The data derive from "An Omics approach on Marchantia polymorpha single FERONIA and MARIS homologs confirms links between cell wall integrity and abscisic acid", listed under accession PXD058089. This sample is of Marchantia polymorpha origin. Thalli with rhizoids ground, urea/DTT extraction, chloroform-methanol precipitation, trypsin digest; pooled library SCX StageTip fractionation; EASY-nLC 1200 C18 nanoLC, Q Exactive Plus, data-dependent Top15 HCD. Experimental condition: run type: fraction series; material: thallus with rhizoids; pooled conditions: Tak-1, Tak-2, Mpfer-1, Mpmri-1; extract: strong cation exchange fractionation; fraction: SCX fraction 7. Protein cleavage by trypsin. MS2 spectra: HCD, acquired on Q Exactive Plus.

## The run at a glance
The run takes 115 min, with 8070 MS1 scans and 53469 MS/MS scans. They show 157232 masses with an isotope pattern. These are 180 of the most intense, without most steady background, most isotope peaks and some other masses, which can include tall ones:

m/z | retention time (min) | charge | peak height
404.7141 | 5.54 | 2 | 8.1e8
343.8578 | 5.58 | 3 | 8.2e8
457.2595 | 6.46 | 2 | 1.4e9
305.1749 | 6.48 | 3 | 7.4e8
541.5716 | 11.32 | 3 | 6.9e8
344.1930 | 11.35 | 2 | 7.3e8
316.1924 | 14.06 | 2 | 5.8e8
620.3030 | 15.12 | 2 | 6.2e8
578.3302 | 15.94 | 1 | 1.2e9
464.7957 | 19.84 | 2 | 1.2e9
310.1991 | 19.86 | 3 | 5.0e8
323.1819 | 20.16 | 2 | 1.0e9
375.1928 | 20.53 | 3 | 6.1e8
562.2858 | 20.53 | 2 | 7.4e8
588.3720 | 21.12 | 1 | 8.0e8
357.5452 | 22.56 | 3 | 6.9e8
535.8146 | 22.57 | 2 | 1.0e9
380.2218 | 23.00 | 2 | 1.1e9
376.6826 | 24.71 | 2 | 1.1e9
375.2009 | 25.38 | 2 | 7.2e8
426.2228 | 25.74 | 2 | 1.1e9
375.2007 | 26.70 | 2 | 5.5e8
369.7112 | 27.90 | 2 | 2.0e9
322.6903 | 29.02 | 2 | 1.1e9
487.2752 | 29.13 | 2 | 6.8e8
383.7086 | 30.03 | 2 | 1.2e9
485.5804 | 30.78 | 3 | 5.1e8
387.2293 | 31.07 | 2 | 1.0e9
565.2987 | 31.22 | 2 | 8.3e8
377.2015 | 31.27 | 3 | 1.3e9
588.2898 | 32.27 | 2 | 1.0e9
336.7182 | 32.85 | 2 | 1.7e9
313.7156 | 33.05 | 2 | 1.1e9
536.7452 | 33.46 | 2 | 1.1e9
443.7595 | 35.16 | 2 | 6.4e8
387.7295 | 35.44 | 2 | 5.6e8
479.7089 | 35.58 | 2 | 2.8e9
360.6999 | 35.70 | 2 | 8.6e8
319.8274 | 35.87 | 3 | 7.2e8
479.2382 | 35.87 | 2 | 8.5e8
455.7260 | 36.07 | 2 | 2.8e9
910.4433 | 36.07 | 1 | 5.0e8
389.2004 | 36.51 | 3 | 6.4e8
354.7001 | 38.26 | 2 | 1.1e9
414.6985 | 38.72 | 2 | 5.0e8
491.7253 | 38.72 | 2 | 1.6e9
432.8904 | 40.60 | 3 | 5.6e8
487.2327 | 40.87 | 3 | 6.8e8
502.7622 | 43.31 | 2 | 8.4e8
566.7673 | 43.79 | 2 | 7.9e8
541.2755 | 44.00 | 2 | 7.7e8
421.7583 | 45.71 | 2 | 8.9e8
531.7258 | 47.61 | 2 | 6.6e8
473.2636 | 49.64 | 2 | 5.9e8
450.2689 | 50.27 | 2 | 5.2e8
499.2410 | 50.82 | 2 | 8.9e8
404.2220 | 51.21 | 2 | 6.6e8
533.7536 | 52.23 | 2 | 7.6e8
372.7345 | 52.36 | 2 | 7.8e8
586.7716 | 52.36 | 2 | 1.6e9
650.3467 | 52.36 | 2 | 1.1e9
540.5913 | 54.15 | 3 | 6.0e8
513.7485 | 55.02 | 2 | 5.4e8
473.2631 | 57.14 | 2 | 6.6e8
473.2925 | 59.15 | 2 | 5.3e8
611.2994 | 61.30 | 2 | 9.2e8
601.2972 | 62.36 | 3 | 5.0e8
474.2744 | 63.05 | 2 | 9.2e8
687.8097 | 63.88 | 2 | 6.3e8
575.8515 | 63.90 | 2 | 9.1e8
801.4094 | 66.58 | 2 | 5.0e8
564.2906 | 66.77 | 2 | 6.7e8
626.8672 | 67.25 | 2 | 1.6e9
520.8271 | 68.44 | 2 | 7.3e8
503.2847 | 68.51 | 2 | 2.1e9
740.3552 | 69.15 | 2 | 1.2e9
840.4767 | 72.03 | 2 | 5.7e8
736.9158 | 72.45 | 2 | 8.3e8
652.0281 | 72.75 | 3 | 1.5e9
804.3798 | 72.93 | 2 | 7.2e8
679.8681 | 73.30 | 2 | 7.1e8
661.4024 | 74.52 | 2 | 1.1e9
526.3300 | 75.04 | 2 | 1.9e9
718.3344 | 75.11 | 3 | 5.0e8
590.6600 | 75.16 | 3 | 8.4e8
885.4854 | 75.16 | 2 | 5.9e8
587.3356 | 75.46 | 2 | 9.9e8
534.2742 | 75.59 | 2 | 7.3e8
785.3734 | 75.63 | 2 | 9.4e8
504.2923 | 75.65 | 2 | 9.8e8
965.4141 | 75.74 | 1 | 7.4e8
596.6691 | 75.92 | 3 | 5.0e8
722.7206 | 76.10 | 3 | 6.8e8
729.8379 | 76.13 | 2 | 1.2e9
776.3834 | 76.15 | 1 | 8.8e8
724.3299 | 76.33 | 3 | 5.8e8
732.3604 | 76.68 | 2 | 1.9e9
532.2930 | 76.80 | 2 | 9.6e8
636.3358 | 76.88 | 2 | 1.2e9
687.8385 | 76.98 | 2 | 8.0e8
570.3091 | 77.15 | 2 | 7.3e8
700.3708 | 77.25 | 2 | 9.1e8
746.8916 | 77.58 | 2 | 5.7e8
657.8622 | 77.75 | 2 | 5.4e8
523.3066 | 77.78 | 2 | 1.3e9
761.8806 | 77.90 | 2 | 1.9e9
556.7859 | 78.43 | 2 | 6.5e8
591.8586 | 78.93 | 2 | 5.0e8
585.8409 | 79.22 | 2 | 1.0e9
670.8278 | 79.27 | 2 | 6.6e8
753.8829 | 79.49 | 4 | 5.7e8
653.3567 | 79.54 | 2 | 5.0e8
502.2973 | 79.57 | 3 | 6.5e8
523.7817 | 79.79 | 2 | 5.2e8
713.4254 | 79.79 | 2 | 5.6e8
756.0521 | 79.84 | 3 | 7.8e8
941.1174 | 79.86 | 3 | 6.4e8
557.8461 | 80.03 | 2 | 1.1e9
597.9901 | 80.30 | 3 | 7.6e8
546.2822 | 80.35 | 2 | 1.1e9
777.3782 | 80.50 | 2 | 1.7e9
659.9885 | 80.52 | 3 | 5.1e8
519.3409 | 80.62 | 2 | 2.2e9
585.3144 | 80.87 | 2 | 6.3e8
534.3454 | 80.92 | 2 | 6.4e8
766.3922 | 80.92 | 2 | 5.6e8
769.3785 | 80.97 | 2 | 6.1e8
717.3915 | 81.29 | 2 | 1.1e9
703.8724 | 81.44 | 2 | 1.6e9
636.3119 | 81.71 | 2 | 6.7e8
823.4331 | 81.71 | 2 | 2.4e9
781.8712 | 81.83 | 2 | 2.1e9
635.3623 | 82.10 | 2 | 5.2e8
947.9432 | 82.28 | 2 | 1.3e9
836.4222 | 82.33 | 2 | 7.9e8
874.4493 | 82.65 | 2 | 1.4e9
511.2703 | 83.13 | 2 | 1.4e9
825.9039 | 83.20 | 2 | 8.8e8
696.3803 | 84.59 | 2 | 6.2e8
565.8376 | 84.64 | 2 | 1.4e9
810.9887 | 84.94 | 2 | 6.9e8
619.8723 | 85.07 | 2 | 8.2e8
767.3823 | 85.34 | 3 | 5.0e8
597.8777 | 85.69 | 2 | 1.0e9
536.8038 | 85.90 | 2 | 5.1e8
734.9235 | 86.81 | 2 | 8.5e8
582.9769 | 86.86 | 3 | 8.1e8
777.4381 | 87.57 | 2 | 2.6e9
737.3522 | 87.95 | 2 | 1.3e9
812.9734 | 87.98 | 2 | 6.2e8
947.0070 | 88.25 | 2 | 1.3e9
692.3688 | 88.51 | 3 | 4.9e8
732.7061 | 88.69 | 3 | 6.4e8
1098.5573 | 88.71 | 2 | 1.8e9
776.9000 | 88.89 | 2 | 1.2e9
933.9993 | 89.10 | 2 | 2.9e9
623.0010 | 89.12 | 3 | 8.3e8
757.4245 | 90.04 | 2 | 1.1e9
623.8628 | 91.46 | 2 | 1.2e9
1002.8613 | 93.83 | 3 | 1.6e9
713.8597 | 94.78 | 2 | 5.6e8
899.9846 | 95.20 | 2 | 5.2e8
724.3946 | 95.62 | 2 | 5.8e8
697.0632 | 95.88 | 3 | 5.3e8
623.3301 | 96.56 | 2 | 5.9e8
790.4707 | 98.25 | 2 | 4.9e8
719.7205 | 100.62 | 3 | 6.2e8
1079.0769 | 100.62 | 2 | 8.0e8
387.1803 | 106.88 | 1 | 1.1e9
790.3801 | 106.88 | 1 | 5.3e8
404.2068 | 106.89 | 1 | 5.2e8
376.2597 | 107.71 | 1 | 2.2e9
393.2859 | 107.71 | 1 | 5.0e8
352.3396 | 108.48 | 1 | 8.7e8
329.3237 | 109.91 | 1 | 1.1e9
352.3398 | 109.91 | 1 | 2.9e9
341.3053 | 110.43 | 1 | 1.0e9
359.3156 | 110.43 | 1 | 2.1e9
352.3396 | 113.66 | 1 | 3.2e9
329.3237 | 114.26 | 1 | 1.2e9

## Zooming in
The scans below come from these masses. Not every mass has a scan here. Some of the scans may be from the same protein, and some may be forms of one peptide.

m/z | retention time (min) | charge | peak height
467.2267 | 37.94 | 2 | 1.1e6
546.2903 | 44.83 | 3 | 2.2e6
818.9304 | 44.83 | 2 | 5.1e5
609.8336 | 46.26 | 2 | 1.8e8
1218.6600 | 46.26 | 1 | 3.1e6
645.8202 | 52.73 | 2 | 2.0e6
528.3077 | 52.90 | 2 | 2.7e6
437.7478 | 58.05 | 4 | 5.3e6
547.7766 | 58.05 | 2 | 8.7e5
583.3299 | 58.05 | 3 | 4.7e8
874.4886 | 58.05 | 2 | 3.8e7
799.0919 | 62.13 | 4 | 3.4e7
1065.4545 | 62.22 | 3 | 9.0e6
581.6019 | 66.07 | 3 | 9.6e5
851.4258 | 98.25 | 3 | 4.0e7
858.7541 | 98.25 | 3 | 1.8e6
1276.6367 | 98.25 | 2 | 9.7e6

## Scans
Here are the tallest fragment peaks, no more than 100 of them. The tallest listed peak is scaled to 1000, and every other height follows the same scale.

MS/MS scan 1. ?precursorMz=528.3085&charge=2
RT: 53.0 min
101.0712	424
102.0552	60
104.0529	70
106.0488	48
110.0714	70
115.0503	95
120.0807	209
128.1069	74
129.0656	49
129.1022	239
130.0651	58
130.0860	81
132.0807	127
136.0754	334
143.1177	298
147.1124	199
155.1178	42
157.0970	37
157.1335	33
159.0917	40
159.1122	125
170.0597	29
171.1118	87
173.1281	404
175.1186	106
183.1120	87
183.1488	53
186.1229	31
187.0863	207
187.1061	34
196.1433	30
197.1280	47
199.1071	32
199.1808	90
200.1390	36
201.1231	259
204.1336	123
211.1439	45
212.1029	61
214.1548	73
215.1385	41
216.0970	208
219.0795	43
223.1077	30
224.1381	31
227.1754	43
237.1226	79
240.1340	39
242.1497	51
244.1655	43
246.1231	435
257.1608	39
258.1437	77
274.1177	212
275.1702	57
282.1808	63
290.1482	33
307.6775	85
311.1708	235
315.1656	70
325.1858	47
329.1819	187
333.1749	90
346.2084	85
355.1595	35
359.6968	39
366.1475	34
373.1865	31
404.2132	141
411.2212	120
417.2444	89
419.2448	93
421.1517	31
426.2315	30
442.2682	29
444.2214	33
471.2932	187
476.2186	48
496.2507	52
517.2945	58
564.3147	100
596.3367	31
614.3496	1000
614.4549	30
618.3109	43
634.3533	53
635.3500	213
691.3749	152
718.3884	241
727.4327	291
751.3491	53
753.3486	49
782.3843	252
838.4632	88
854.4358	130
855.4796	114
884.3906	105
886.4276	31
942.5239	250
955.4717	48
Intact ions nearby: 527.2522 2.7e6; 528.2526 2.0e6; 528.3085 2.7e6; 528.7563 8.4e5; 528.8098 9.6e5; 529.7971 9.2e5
Proposed peptides:
1. ISQLPLAEGK (prob. 99%)
Protein: Adenosine kinase (AXG93_48s1130, A0A176VX86)
Peaks accounted for: 101.0712 immonium Q | 102.0552 immonium E | 129.1022 y1-H2O | 130.0860 y1-NH3 | 147.1124 y1 | 173.1281 a2 | 183.1120 b2-H2O | 186.1229 y2-H2O | 187.1061 y2-NH3 | 201.1231 b2 | 204.1336 y2 | 282.1808 int. PLA | 307.6775 y6 2+ | 311.1708 b3-H2O | 315.1656 y3-H2O | 329.1819 b3 | 333.1749 y3 | 404.2132 y4 | 411.2212 int. PLAE | 419.2448 y8-H2O 2+ | 426.2315 int. SQLP | 442.2682 b4 | 517.2945 y5 | 596.3367 y6-H2O | 614.3496 y6 | 727.4327 y7 | 838.4632 y8-NH3 | 942.5239 y9
Likely co-fragmented peptide: SWM(ox)AFAAQK [z=2] - 274.1177 b2 | 275.1702 y2 | 346.2084 y3 | 417.2444 y4 | 421.1517 b3 | 564.3147 y5 | 635.3500 y6 | 782.3843 y7

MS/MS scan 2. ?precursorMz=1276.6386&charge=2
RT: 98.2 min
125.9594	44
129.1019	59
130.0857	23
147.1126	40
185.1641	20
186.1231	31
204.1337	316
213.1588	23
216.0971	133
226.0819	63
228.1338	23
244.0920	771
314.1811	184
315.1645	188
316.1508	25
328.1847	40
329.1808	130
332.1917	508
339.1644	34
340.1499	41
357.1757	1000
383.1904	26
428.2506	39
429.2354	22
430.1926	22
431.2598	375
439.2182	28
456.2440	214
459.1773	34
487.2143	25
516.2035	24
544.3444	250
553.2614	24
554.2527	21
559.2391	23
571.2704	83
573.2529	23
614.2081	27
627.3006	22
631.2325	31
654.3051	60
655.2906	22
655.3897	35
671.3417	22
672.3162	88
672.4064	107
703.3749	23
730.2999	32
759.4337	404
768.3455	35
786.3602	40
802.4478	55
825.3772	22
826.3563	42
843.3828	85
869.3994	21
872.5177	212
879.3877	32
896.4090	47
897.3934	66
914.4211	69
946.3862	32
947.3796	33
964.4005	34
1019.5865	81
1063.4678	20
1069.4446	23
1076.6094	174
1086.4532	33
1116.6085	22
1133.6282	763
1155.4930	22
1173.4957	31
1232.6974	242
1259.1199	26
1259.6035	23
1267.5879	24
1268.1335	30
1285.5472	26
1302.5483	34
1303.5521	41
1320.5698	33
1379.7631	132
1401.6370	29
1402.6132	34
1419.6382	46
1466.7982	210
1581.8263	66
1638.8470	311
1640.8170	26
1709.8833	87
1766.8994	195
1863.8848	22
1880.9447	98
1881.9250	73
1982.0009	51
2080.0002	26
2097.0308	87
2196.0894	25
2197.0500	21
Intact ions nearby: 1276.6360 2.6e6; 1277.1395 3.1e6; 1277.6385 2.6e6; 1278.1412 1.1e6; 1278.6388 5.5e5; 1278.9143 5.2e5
Proposed peptides:
1. NEIVDTNGAGDSFVGGFLSQLVQGK (prob. 99%)
Protein: Adenosine kinase (AXG93_48s1130, A0A176VX86)
Peaks accounted for: 129.1019 y1-H2O | 130.0857 y1-NH3 | 147.1126 y1 | 185.1641 int. IV-CO | 186.1231 y2-H2O | 204.1337 y2 | 213.1588 int. IV | 216.0971 a2 | 226.0819 b2-H2O | 228.1338 int. VQ | 244.0920 b2 | 314.1811 y3-H2O | 315.1645 y3-NH3 | 316.1508 int. VDT | 328.1847 int. IVD | 329.1808 a3 | 332.1917 y3 | 339.1644 b3-H2O | 340.1499 b3-NH3 | 357.1757 b3 | 428.2506 a4 | 429.2354 int. IVDT | 430.1926 int. VDTN | 431.2598 y4 | 439.2182 b4-NH3 | 456.2440 b4 | 544.3444 y5 | 553.2614 b5-H2O | 571.2704 b5 | 654.3051 b6-H2O | 655.2906 b6-NH3 | 672.3162 b6 | 672.4064 y6 | 759.4337 y7 | 768.3455 b7-H2O | 786.3602 b7 | 825.3772 b8-H2O | 826.3563 b8-NH3 | 843.3828 b8 | 872.5177 y8 | 896.4090 b9-H2O | 897.3934 b9-NH3 | 914.4211 b9 | 1019.5865 y9 | 1069.4446 b11-NH3 | 1076.6094 y10 | 1116.6085 y11-NH3 | 1133.6282 y11 | 1155.4930 b12-H2O | 1173.4957 b12 | 1232.6974 y12 | 1302.5483 b13-H2O | 1303.5521 b13-NH3 | 1320.5698 b13 | 1379.7631 y13 | 1401.6370 b14-H2O | 1402.6132 b14-NH3 | 1419.6382 b14 | 1466.7982 y14 | 1581.8263 y15 | 1638.8470 y16 | 1709.8833 y17 | 1766.8994 y18 | 1880.9447 y19 | 1982.0009 y20 | 2080.0002 y21-NH3 | 2097.0308 y21 | 2196.0894 y22

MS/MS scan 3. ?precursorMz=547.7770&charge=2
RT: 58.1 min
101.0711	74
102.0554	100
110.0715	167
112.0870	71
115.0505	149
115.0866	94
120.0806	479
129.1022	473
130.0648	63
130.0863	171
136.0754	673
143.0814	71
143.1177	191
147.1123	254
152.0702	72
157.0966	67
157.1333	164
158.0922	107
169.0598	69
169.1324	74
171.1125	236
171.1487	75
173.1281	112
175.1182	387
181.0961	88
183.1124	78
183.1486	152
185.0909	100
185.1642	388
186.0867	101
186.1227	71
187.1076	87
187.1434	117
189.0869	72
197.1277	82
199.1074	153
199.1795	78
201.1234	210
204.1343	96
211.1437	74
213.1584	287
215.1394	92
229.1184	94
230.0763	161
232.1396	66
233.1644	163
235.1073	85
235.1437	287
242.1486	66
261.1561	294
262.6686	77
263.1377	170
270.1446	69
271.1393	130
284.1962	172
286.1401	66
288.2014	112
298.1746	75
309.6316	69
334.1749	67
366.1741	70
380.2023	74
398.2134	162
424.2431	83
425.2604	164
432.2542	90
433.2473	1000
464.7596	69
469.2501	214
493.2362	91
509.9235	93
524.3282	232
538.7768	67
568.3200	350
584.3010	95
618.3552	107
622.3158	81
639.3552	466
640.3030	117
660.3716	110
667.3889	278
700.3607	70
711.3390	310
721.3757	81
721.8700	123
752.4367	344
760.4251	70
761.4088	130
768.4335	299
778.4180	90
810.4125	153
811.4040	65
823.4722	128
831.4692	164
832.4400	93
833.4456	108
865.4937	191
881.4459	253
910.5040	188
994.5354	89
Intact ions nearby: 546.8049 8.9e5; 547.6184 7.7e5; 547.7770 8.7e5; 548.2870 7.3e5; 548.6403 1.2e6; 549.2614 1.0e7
Proposed peptides:
1. GGDPTVVAHGGK (prob. 90%)
Protein: Adenosine kinase (AXG93_48s1130, A0A176VX86)
Peaks accounted for: 110.0715 immonium H | 115.0505 b2 | 129.1022 y1-H2O | 130.0863 y1-NH3 | 147.1123 y1 | 186.1227 y2-H2O | 187.1076 y2-NH3 | 204.1343 y2 | 230.0763 b3 | 261.1561 y3 | 298.1746 int. PTV | 380.2023 y4-H2O | 398.2134 y4 | 424.2431 y9-H2O 2+ | 433.2473 y9 2+ | 469.2501 y5 | 538.7768 parent-H2O 2+ | 568.3200 y6 | 667.3889 y7 | 768.4335 y8 | 865.4937 y9

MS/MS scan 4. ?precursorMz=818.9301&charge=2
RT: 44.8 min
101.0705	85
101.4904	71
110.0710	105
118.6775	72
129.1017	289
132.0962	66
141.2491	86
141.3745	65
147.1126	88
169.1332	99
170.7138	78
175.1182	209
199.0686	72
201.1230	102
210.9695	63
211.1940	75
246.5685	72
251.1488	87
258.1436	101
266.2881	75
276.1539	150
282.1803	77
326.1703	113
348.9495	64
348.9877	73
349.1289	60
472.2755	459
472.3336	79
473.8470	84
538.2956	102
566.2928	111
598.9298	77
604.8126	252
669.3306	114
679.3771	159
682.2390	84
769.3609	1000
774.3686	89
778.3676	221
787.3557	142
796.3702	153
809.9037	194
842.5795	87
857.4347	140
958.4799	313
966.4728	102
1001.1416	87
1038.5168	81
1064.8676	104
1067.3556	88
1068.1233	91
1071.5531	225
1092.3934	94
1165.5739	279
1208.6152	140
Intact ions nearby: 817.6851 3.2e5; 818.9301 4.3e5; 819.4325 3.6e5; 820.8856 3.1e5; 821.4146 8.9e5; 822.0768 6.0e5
Proposed peptides:
1. VTVEHLTGEAQPVEK (prob. 99%)
Protein: P-type ATPase A domain-containing protein (AXG93_285s1320, A0A176VTL6)
Peaks accounted for: 101.0705 immonium Q | 110.0710 immonium H | 129.1017 y1-H2O | 147.1126 y1 | 201.1230 b2 | 258.1436 y2-H2O | 276.1539 y2 | 282.1803 b3-H2O | 326.1703 int. PVE | 472.2755 y4 | 538.2956 a5 | 566.2928 b5 | 604.8126 y11 2+ | 669.3306 y12 2+ | 679.3771 b6 | 857.4347 y8 | 958.4799 y9 | 966.4728 b9 | 1071.5531 y10 | 1165.5739 b11 | 1208.6152 y11

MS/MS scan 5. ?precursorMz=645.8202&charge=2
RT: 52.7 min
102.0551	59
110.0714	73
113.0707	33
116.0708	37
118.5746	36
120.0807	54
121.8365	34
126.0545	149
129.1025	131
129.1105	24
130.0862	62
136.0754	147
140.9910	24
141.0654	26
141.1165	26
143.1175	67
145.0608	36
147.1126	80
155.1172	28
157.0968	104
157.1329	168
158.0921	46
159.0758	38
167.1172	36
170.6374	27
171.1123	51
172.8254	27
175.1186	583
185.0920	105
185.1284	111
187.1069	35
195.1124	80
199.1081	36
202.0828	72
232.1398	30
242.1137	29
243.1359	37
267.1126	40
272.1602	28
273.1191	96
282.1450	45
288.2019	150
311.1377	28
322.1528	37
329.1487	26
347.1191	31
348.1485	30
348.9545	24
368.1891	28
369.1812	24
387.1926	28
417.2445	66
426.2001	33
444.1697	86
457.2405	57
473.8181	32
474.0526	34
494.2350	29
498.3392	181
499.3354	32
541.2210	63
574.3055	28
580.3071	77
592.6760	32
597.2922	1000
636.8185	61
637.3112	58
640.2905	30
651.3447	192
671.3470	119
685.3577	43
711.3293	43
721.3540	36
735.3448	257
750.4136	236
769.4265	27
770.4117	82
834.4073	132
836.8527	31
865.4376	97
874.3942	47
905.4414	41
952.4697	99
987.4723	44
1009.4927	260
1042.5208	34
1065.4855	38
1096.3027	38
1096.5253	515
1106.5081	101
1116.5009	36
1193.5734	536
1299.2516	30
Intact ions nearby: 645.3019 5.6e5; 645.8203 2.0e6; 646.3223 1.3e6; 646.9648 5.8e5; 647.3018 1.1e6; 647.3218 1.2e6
Proposed peptides:
1. PPSGSDVAYLER (prob. 99%)
Protein: Adenosine kinase (AXG93_48s1130, A0A176VX86)
Peaks accounted for: 102.0551 immonium E | 136.0754 immonium Y | 143.1175 int. VA-CO | 145.0608 int. SG | 157.0968 int. PS-CO | 158.0921 y1-NH3 | 167.1172 a2 | 171.1123 int. VA | 175.1186 y1 | 185.0920 int. PS | 195.1124 b2 | 242.1137 int. PSG | 282.1450 b3 | 347.1191 int. SGSD | 417.2445 y3 | 426.2001 b5 | 444.1697 int. PSGSD | 541.2210 b6 | 580.3071 y4 | 597.2922 y11 2+ | 636.8185 parent-H2O 2+ | 637.3112 parent-NH3 2+ | 640.2905 b7 | 651.3447 y5 | 711.3293 b8 | 750.4136 y6 | 865.4376 y7 | 874.3942 b9 | 952.4697 y8 | 987.4723 b10 | 1009.4927 y9 | 1096.5253 y10 | 1193.5734 y11

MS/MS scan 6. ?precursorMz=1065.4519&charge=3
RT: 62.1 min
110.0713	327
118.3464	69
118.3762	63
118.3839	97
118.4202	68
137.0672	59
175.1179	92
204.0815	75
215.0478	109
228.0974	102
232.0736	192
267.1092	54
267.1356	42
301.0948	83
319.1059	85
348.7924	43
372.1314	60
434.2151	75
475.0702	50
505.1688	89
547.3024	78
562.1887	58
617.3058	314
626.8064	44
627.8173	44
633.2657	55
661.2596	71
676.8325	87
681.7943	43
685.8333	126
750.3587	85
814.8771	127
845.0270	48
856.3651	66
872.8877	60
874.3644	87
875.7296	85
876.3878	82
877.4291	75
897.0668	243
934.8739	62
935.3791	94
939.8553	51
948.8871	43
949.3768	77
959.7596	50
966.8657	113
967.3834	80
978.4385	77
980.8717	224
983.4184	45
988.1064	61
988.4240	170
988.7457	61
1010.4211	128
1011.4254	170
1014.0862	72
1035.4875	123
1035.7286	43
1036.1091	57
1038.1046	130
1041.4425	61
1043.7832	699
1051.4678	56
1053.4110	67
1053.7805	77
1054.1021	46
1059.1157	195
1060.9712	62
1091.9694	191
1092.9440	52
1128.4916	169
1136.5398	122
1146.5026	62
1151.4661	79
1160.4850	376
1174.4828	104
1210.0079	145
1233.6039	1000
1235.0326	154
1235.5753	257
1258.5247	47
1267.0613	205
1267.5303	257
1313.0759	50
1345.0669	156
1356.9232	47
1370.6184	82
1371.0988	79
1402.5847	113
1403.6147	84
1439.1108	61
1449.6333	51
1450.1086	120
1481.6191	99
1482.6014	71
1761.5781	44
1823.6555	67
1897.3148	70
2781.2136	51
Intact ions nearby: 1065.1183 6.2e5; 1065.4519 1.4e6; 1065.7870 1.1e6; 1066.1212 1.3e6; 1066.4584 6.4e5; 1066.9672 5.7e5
Proposed peptides:
1. AC(cam)SADGVNVHYM(ox)EDEEHPTGTC(cam)AVLVC(cam)R isolated at M+1 (prob. 99%)
Protein: Adenosine kinase (AXG93_48s1130, A0A176VX86)
Peaks accounted for: 110.0713 immonium H | 175.1179 y1 | 204.0815 a2 | 232.0736 b2 | 267.1092 int. EH | 301.0948 b3-H2O | 319.1059 b3 | 372.1314 b4-H2O | 434.2151 y3 | 505.1688 b5 | 547.3024 y4 | 562.1887 b6 | 617.3058 y11 2+ | 633.2657 a7 | 661.2596 b7 | 676.8325 y12-H2O 2+ | 685.8333 y12 2+ | 750.3587 y13 2+ | 814.8771 y14 2+ | 856.3651 b9-H2O | 874.3644 b9 | 877.4291 y7 | 980.8717 b17 2+ | 1010.4211 y17 2+ | 1011.4254 b10 | 1035.4875 y9 | 1043.7832 parent-CH4SO 3+ | 1059.1157 parent-H2O 3+ | 1091.9694 y18 2+ | 1128.4916 y19-CH4SO 2+ | 1136.5398 y10 | 1151.4661 y19-H2O 2+ | 1160.4850 y19 2+ | 1174.4828 b11 | 1210.0079 y20 2+ | 1233.6039 y11 | 1258.5247 y21-NH3 2+ | 1267.0613 y21 2+ | 1345.0669 y23 2+ | 1402.5847 y24 2+ | 1449.6333 y26-CH4SO 2+ | 1481.6191 y26 2+ | 1823.6555 b16

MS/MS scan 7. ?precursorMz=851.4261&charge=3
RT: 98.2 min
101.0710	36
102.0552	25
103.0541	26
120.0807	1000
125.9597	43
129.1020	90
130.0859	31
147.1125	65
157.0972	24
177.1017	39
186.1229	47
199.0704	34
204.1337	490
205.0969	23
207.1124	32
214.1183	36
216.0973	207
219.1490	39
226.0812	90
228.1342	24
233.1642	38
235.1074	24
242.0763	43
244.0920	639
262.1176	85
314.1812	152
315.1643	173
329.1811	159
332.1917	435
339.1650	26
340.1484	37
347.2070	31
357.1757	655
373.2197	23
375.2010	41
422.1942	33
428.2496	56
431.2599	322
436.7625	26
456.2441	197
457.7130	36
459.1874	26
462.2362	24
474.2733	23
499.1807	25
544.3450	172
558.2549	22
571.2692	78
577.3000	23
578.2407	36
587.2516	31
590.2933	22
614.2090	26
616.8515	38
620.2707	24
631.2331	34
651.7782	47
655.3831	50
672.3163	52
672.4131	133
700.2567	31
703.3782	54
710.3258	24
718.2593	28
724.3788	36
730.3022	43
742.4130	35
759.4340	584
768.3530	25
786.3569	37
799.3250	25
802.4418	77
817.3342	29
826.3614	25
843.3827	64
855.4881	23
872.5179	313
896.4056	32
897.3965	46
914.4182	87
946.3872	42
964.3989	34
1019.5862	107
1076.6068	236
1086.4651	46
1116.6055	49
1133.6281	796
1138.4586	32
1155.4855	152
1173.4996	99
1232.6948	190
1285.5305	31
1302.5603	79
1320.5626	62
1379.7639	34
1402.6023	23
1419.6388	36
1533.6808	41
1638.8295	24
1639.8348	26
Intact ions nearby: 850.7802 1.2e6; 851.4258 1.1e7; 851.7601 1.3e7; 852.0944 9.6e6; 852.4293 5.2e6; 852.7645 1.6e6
Same neutral mass as scan 2, at another charge and at about the same time. Recurring here: that scan's y7, y8, y9, y10, y11, y12, y13 and y16.
Proposed peptides:
1. NEIVDTNGAGDSFVGGFLSQLVQGK (prob. 99%)
Protein: Adenosine kinase (AXG93_48s1130, A0A176VX86)
Peaks accounted for: 101.0710 immonium Q | 102.0552 immonium E | 120.0807 immonium F | 129.1020 y1-H2O | 130.0859 y1-NH3 | 147.1125 y1 | 157.0972 int. VG | 177.1017 int. GF-CO | 186.1229 y2-H2O | 204.1337 y2 | 205.0969 int. GF | 207.1124 int. SF-CO | 214.1183 int. VGG | 216.0973 a2 | 226.0812 b2-H2O | 228.1342 int. VQ | 235.1074 int. SF | 244.0920 b2 | 262.1176 int. GGF | 314.1812 y3-H2O | 315.1643 y3-NH3 | 329.1811 a3 | 332.1917 y3 | 339.1650 b3-H2O | 340.1484 b3-NH3 | 357.1757 b3 | 375.2010 int. GGFL | 428.2496 y8-NH3 2+ | 431.2599 y4 | 436.7625 y8 2+ | 456.2441 b4 | 544.3450 y5 | 571.2692 b5 | 616.8515 y12 2+ | 672.3163 b6 | 742.4130 y7-NH3 | 759.4340 y7 | 768.3530 b7-H2O | 786.3569 b7 | 826.3614 b8-NH3 | 843.3827 b8 | 855.4881 y8-NH3 | 872.5179 y8 | 896.4056 b9-H2O | 897.3965 b9-NH3 | 914.4182 b9 | 1019.5862 y9 | 1076.6068 y10 | 1086.4651 b11 | 1116.6055 y11-NH3 | 1133.6281 y11 | 1155.4855 b12-H2O | 1173.4996 b12 | 1232.6948 y12 | 1302.5603 b13-H2O | 1320.5626 b13 | 1379.7639 y13 | 1402.6023 b14-NH3 | 1419.6388 b14 | 1533.6808 b16 | 1638.8295 y16 | 1639.8348 y16 13C

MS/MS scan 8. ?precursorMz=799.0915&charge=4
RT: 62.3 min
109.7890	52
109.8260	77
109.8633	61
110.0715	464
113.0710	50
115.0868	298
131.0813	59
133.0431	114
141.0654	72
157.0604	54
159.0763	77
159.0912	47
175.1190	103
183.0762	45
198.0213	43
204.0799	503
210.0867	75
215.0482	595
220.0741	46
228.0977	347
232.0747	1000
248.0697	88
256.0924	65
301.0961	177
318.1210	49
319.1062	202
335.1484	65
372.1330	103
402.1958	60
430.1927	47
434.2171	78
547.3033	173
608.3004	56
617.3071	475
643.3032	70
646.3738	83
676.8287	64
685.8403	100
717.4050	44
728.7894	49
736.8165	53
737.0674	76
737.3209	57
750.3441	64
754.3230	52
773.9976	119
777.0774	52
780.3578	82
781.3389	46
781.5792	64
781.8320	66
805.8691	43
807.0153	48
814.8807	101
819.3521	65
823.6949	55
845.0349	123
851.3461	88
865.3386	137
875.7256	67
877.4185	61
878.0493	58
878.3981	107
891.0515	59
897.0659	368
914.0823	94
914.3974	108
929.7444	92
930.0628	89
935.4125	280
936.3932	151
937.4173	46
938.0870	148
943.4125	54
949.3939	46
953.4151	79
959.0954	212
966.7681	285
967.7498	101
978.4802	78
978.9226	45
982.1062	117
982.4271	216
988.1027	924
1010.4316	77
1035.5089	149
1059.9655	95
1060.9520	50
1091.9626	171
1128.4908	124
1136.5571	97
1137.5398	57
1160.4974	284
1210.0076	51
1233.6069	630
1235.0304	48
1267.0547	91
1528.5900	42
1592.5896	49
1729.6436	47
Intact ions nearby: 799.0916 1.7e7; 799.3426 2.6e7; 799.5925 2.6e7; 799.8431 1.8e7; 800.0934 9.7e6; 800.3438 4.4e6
Proposed peptides:
1. AC(cam)SADGVNVHYM(ox)EDEEHPTGTC(cam)AVLVC(cam)R (prob. 99%)
Protein: Adenosine kinase (AXG93_48s1130, A0A176VX86)
Peaks accounted for: 110.0715 immonium H | 131.0813 int. SA-CO | 133.0431 immonium C(cam) | 141.0654 int. SA-H2O | 159.0763 int. SA | 175.1190 y1 | 204.0799 a2 | 220.0741 int. C(cam)S-CO | 232.0747 b2 | 248.0697 int. C(cam)S | 301.0961 b3-H2O | 318.1210 y2-NH3 | 319.1062 b3 | 335.1484 y2 | 372.1330 b4-H2O | 434.2171 y3 | 547.3033 y4 | 608.3004 y11-H2O 2+ | 617.3071 y11 2+ | 646.3738 y5 | 676.8287 y12-H2O 2+ | 685.8403 y12 2+ | 717.4050 y6 | 773.9976 y19 3+ | 805.8691 y14-H2O 2+ | 807.0153 y20 3+ | 814.8807 y14 2+ | 845.0349 y21 3+ | 878.0493 y22 3+ | 897.0659 y23 3+ | 935.4125 y24 3+ | 959.0954 y25 3+ | 978.4802 y8 | 988.1027 y26 3+ | 1010.4316 y17 2+ | 1035.5089 y9 | 1059.9655 y18-CH4SO 2+ | 1091.9626 y18 2+ | 1128.4908 y19-CH4SO 2+ | 1136.5571 y10 | 1160.4974 y19 2+ | 1210.0076 y20 2+ | 1233.6069 y11 | 1267.0547 y21 2+

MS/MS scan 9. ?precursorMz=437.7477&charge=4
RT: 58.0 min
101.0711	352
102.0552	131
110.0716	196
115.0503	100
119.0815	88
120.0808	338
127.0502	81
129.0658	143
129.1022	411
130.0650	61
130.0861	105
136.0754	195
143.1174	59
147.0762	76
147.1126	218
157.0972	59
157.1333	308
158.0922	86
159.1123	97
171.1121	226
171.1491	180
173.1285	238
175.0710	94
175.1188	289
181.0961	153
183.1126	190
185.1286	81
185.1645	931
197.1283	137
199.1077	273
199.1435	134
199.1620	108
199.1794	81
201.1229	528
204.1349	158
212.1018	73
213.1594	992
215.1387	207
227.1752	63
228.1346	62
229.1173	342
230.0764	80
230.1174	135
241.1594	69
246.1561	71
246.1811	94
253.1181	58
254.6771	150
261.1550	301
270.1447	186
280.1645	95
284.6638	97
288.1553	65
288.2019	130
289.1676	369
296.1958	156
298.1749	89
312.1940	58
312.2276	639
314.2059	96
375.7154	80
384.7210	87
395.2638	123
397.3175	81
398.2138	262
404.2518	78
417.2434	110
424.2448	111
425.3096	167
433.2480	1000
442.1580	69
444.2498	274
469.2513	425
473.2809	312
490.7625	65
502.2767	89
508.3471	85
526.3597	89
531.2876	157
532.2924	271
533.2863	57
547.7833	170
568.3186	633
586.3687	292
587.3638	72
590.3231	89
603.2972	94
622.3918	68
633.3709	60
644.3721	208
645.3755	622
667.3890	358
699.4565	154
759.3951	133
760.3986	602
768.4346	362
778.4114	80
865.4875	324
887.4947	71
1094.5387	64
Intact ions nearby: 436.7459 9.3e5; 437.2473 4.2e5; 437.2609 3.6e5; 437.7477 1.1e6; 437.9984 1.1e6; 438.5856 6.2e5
Against scan 3, the neutral mass is about 653.42 Da heavier. The two peak together, so the shorter may have broken off the longer in the ion source. The peaks in common include scan 3's y3, y4, y5, y6, y7, y8, y9 and y9 2+.
Proposed peptides:
1. IVVITQGGDPTVVAHGGK (prob. 99%)
Protein: Adenosine kinase (AXG93_48s1130, A0A176VX86)
Peaks accounted for: 101.0711 immonium Q | 110.0716 immonium H | 115.0503 int. GG | 129.1022 y1-H2O | 130.0861 y1-NH3 | 143.1174 int. VA-CO | 147.1126 y1 | 171.1121 int. VA | 171.1491 int. VV-CO | 173.1285 int. TV-CO | 181.0961 int. PT-H2O | 183.1126 int. TV-H2O | 185.1645 a2 | 197.1283 int. IT-H2O | 199.1077 int. PT | 199.1435 int. VV | 201.1229 int. TV | 204.1349 y2 | 213.1594 b2 | 215.1387 int. IT | 230.0764 int. GGD | 261.1550 y3 | 280.1645 int. PTV-H2O | 284.6638 y6 2+ | 289.1676 y9 3+ | 296.1958 int. VIT-H2O | 298.1749 int. PTV | 312.2276 b3 | 314.2059 int. VIT | 375.7154 y8-H2O 2+ | 384.7210 y8 2+ | 397.3175 a4 | 398.2138 y4 | 424.2448 y9-H2O 2+ | 425.3096 b4 | 433.2480 y9 2+ | 469.2513 y5 | 490.7625 y10 2+ | 508.3471 b5-H2O | 526.3597 b5 | 547.7833 y12 2+ | 568.3186 y6 | 603.2972 y13-NH3 2+ | 667.3890 y7 | 768.4346 y8 | 865.4875 y9
Likely co-fragmented peptide: LDLNLER [z=2] - 175.1188 y1 | 229.1173 b2 | 417.2434 y3 | 531.2876 y4 | 644.3721 y5 | 759.3951 y6

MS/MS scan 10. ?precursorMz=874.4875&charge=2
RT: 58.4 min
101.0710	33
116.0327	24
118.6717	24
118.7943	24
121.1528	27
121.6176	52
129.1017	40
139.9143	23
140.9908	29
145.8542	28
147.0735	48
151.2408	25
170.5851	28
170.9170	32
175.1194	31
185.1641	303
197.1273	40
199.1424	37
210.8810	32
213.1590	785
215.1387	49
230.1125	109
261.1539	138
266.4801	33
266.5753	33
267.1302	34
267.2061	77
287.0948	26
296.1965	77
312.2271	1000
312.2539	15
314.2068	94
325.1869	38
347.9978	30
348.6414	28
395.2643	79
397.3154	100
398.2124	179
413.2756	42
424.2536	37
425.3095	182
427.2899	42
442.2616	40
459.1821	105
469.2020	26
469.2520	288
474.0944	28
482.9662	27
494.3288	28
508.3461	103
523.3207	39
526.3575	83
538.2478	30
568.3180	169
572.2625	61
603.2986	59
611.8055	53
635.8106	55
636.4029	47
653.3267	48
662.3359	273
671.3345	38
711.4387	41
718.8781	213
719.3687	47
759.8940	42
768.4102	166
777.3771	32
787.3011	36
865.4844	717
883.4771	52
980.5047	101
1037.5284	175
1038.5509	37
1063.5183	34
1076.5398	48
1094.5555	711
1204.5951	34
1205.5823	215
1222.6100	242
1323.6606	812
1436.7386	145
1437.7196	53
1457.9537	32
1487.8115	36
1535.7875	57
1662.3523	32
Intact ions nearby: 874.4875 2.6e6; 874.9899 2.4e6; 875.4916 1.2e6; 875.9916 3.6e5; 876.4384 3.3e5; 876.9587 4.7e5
Same neutral mass as scan 9, at another charge and at about the same time. The peaks in common include that scan's b3, b4, b5, y3, y4, y5, y6 and y9.
Proposed peptides:
1. IVVITQGGDPTVVAHGGK (prob. 99%)
Protein: Adenosine kinase (AXG93_48s1130, A0A176VX86)
Peaks accounted for: 101.0710 immonium Q | 129.1017 y1-H2O | 185.1641 a2 | 197.1273 int. IT-H2O | 199.1424 int. VV | 213.1590 b2 | 215.1387 int. IT | 230.1125 int. TQ | 261.1539 y3 | 296.1965 int. VIT-H2O | 312.2271 b3 | 314.2068 int. VIT | 397.3154 a4 | 398.2124 y4 | 413.2756 int. VVIT | 425.3095 b4 | 442.2616 int. VITQ | 469.2520 y5 | 508.3461 b5-H2O | 526.3575 b5 | 568.3180 y6 | 603.2986 y13-NH3 2+ | 611.8055 y13 2+ | 636.4029 b6-H2O | 653.3267 y14-H2O 2+ | 662.3359 y14 2+ | 711.4387 b7 | 718.8781 y15 2+ | 759.8940 y16-NH3 2+ | 768.4102 y16 2+ | 865.4844 y9 | 883.4771 b9 | 980.5047 y10 | 1037.5284 y11 | 1076.5398 y12-H2O | 1094.5555 y12 | 1204.5951 y13-H2O | 1205.5823 y13-NH3 | 1222.6100 y13 | 1323.6606 y14 | 1436.7386 y15 | 1487.8115 b15

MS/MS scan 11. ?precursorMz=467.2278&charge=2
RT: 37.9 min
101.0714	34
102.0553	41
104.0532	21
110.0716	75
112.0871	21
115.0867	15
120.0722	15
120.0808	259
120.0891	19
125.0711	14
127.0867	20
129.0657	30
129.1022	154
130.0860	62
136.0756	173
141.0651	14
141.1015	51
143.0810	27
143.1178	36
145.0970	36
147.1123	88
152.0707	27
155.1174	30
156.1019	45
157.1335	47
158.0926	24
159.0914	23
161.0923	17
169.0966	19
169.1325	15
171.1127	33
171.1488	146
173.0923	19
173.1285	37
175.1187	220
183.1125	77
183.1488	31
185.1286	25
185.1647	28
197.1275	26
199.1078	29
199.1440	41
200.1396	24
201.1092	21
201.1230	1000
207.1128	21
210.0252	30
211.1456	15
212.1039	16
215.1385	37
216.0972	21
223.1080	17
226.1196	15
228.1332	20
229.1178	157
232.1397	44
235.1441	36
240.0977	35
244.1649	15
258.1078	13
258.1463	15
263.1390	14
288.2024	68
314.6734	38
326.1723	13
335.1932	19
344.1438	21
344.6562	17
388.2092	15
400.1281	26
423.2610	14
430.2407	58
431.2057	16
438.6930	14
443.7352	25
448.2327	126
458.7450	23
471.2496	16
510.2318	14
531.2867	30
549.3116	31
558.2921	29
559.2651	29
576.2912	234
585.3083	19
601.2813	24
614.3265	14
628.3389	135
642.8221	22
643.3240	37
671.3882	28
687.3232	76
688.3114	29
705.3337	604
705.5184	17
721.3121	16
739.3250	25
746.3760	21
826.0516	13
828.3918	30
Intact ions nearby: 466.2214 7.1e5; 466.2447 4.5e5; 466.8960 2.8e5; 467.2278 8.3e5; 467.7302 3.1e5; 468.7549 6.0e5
Proposed peptides:
1. DIEQC(cam)IR (prob. 98%)
Protein: Adenosine kinase (AXG93_48s1130, A0A176VX86)
Peaks accounted for: 101.0714 immonium Q | 102.0553 immonium E | 112.0871 immonium R-NH3 | 158.0926 y1-NH3 | 175.1187 y1 | 201.1230 a2 | 229.1178 b2 | 240.0977 int. EQ-H2O | 258.1078 int. EQ | 288.2024 y2 | 344.6562 y5-NH3 2+ | 431.2057 y3-NH3 | 448.2327 y3 | 559.2651 y4-NH3 | 576.2912 y4 | 687.3232 y5-H2O | 688.3114 y5-NH3 | 705.3337 y5

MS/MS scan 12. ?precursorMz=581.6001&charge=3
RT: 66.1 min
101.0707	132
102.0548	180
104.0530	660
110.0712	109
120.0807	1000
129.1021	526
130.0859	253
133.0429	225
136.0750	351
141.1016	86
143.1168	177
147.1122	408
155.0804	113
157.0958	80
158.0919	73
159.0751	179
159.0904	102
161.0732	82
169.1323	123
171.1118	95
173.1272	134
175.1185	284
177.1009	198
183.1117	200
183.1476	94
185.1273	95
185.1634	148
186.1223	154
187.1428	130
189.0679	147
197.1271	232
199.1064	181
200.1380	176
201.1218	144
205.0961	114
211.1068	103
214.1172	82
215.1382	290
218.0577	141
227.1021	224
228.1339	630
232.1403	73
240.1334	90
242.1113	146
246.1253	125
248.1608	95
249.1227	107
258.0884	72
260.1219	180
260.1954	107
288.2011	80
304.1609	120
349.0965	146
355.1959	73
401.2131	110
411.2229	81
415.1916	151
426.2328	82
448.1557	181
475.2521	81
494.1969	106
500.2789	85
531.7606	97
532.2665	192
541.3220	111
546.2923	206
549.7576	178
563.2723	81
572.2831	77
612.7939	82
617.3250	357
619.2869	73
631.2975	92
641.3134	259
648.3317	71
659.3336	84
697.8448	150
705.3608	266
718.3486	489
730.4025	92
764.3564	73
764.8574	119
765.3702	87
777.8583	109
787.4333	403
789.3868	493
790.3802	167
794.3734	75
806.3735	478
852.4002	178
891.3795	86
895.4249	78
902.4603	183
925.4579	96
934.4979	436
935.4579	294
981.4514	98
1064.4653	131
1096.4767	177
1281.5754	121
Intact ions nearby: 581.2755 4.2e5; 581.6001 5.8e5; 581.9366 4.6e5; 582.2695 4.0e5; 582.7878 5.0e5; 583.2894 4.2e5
Proposed peptides:
1. MGC(cam)IGKDEFGQEMIK (prob. 99%)
Protein: Adenosine kinase (AXG93_48s1130, A0A176VX86)
Peaks accounted for: 101.0707 immonium Q | 102.0548 immonium E | 104.0530 immonium M | 120.0807 immonium F | 129.1021 y1-H2O | 130.0859 y1-NH3 | 133.0429 immonium C(cam) | 147.1122 y1 | 161.0732 a2 | 189.0679 b2 | 260.1954 y2 | 349.0965 b3 | 612.7939 y10 2+ | 631.2975 y5-NH3 | 641.3134 y11 2+ | 648.3317 y5 | 697.8448 y12 2+ | 705.3608 y6 | 777.8583 y13 2+ | 806.3735 y14 2+ | 891.3795 b8 | 981.4514 y8 | 1096.4767 y9

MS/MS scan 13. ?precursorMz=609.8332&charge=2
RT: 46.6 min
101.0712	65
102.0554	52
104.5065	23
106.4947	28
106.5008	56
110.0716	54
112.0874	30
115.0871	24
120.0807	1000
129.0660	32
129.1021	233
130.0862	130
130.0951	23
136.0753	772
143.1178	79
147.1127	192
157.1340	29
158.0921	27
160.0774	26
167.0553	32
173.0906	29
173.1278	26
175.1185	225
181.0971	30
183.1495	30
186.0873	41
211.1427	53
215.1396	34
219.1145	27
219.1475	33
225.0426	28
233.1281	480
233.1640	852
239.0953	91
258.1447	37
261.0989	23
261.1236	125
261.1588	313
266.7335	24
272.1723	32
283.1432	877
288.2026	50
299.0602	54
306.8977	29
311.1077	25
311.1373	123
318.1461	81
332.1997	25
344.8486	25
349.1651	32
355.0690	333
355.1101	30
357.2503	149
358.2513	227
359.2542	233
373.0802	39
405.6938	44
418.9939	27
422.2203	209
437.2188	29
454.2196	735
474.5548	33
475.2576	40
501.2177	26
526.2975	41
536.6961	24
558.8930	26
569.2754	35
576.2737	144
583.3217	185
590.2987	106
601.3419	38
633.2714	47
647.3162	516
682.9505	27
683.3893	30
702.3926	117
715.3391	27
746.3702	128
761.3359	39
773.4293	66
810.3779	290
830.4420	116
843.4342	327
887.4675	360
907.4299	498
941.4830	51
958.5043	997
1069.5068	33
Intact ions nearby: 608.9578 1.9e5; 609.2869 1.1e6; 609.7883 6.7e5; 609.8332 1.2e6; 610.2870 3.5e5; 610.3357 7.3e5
Proposed peptides:
1. FIAGGATQNAIR (prob. 99%)
Protein: Adenosine kinase (AXG93_48s1130, A0A176VX86)
Peaks accounted for: 101.0712 immonium Q | 112.0874 immonium R-NH3 | 120.0807 immonium F | 158.0921 y1-NH3 | 175.1185 y1 | 186.0873 int. AGG | 233.1640 a2 | 261.1588 b2 | 288.2026 y2 | 332.1997 b3 | 601.3419 y5 | 702.3926 y6 | 746.3702 b8 | 773.4293 y7 | 830.4420 y8 | 887.4675 y9 | 941.4830 y10-NH3 | 958.5043 y10
Likely co-fragmented peptide: FYPYGPM(ox)AQK [z=2] - 147.1127 y1 | 311.1373 b2 | 590.2987 y5 | 647.3162 y6 | 810.3779 y7 | 907.4299 y8

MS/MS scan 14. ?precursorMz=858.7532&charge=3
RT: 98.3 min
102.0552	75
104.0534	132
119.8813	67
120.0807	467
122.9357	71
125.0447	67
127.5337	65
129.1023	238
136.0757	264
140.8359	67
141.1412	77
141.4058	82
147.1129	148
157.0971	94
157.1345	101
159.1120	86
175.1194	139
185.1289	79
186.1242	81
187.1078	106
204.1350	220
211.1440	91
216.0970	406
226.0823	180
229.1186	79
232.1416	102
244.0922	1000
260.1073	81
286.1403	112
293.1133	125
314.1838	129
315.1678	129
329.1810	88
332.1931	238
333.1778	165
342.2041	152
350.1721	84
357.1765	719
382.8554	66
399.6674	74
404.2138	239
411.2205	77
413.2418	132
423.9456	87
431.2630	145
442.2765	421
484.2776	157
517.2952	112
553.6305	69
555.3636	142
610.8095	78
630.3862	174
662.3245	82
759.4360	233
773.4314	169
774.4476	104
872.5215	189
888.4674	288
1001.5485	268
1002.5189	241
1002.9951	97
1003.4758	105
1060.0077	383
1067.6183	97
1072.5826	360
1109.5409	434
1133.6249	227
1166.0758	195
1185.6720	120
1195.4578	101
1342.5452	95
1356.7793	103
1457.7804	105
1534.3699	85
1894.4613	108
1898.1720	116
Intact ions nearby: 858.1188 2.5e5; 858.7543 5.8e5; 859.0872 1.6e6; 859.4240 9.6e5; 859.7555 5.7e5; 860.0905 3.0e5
Proposed peptides:
1. NEIVDTNGAGDSFVGGFLSQLVQGK, carrying a sodium ion in place of a proton (+21.982 Da) at an undetermined site (prob. 40%)
Protein: Adenosine kinase (AXG93_48s1130, A0A176VX86), if the peptide is right
Peaks accounted for: 102.0552 immonium E | 120.0807 immonium F | 129.1023 y1-H2O | 147.1129 y1 | 157.0971 int. VG | 186.1242 y2-H2O | 187.1078 y2-NH3 | 204.1350 y2 | 216.0970 a2 | 226.0823 b2-H2O | 244.0922 b2 | 314.1838 y3-H2O | 315.1678 y3-NH3 | 329.1810 a3 | 332.1931 y3 | 342.2041 int. EIV | 357.1765 b3 | 431.2630 y4 | 759.4360 y7 | 872.5215 y8 | 1060.0077 y21 2+ | 1109.5409 y22 2+ | 1133.6249 y11 | 1166.0758 y23 2+ | 1342.5452 b13

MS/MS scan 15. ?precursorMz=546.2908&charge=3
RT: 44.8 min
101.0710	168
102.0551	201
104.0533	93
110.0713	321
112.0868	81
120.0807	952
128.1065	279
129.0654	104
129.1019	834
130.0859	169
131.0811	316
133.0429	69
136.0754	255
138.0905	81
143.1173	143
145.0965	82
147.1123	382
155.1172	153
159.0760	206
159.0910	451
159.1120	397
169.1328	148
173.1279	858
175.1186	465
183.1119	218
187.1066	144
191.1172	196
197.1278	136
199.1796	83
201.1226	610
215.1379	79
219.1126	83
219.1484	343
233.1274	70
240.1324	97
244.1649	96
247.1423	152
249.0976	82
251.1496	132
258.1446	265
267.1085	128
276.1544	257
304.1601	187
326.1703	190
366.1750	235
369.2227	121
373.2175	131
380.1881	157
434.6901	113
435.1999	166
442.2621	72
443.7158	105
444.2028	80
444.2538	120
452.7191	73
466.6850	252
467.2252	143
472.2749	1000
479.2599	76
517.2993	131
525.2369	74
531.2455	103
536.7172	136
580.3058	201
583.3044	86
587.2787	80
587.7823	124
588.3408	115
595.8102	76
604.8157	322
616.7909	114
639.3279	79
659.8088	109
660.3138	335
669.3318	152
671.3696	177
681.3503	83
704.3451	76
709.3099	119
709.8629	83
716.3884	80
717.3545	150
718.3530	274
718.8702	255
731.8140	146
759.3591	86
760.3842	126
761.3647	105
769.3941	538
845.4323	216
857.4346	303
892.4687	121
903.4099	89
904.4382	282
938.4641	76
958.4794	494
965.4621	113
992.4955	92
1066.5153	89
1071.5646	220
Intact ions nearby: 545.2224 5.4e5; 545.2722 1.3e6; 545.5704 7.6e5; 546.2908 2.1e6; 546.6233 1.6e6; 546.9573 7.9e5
Same neutral mass as scan 4, in a different charge state and at about the same time. The peaks in common include scan 4's y1, y2, y4, y8, y9, y10, y11 2+ and y12 2+.
Proposed peptides:
1. VTVEHLTGEAQPVEK (prob. 99%)
Protein: P-type ATPase A domain-containing protein (AXG93_285s1320, A0A176VTL6)
Peaks accounted for: 101.0710 immonium Q | 102.0551 immonium E | 110.0713 immonium H | 129.1019 y1-H2O | 130.0859 y1-NH3 | 147.1123 y1 | 173.1279 a2 | 183.1119 b2-H2O | 201.1226 b2 | 258.1446 y2-H2O | 276.1544 y2 | 326.1703 int. PVE | 366.1750 int. VEH | 467.2252 int. TVEH | 472.2749 y4 | 479.2599 int. VEHL | 595.8102 y11-H2O 2+ | 604.8157 y11 2+ | 669.3318 y12 2+ | 671.3696 y6 | 681.3503 b13 2+ | 709.8629 y13-H2O 2+ | 718.8702 y13 2+ | 760.3842 y14-H2O 2+ | 769.3941 y14 2+ | 857.4346 y8 | 958.4794 y9 | 1071.5646 y10

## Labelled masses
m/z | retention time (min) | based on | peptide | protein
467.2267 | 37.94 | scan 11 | DIEQC(cam)IR | Adenosine kinase (A0A176VX86)
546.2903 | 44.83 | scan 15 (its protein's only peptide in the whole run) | VTVEHLTGEAQPVEK | P-type ATPase A domain-containing protein (A0A176VTL6) (rests on one peptide)
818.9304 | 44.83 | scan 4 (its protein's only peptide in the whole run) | VTVEHLTGEAQPVEK | P-type ATPase A domain-containing protein (A0A176VTL6) (rests on one peptide)
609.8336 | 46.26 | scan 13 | FIAGGATQNAIR | Adenosine kinase (A0A176VX86)
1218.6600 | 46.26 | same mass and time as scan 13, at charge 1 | FIAGGATQNAIR | Adenosine kinase (A0A176VX86)
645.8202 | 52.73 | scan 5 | PPSGSDVAYLER | Adenosine kinase (A0A176VX86)
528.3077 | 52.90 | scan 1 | ISQLPLAEGK | Adenosine kinase (A0A176VX86)
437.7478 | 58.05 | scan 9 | IVVITQGGDPTVVAHGGK | Adenosine kinase (A0A176VX86)
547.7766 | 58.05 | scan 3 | GGDPTVVAHGGK | Adenosine kinase (A0A176VX86)
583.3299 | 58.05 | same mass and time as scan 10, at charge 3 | IVVITQGGDPTVVAHGGK | Adenosine kinase (A0A176VX86)
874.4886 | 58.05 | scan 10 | IVVITQGGDPTVVAHGGK | Adenosine kinase (A0A176VX86)
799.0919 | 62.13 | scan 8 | AC(cam)SADGVNVHYM(ox)EDEEHPTGTC(cam)AVLVC(cam)R | Adenosine kinase (A0A176VX86)
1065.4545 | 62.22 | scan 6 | AC(cam)SADGVNVHYM(ox)EDEEHPTGTC(cam)AVLVC(cam)R isolated at M+1 | Adenosine kinase (A0A176VX86)
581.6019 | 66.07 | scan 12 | MGC(cam)IGKDEFGQEMIK | Adenosine kinase (A0A176VX86)
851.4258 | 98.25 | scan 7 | NEIVDTNGAGDSFVGGFLSQLVQGK | Adenosine kinase (A0A176VX86)
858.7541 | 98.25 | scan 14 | NEIVDTNGAGDSFVGGFLSQLVQGK plus a sodium ion in place of a proton (+21.982 Da), site not determined (only a guess) | Adenosine kinase (A0A176VX86), if the peptide is right
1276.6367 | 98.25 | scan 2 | NEIVDTNGAGDSFVGGFLSQLVQGK | Adenosine kinase (A0A176VX86)

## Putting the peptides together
- Scans 1, 2, 3, 5, 6, 7, 8, 9, 10, 11, 12 and 13: 9 peptides of Adenosine kinase (AXG93_48s1130, A0A176VX86). These scans cover residues 2-13, 66-77, 92-134, 252-261, 265-282 and 294-325 of its 349 residues. Scan 14 may belong here too.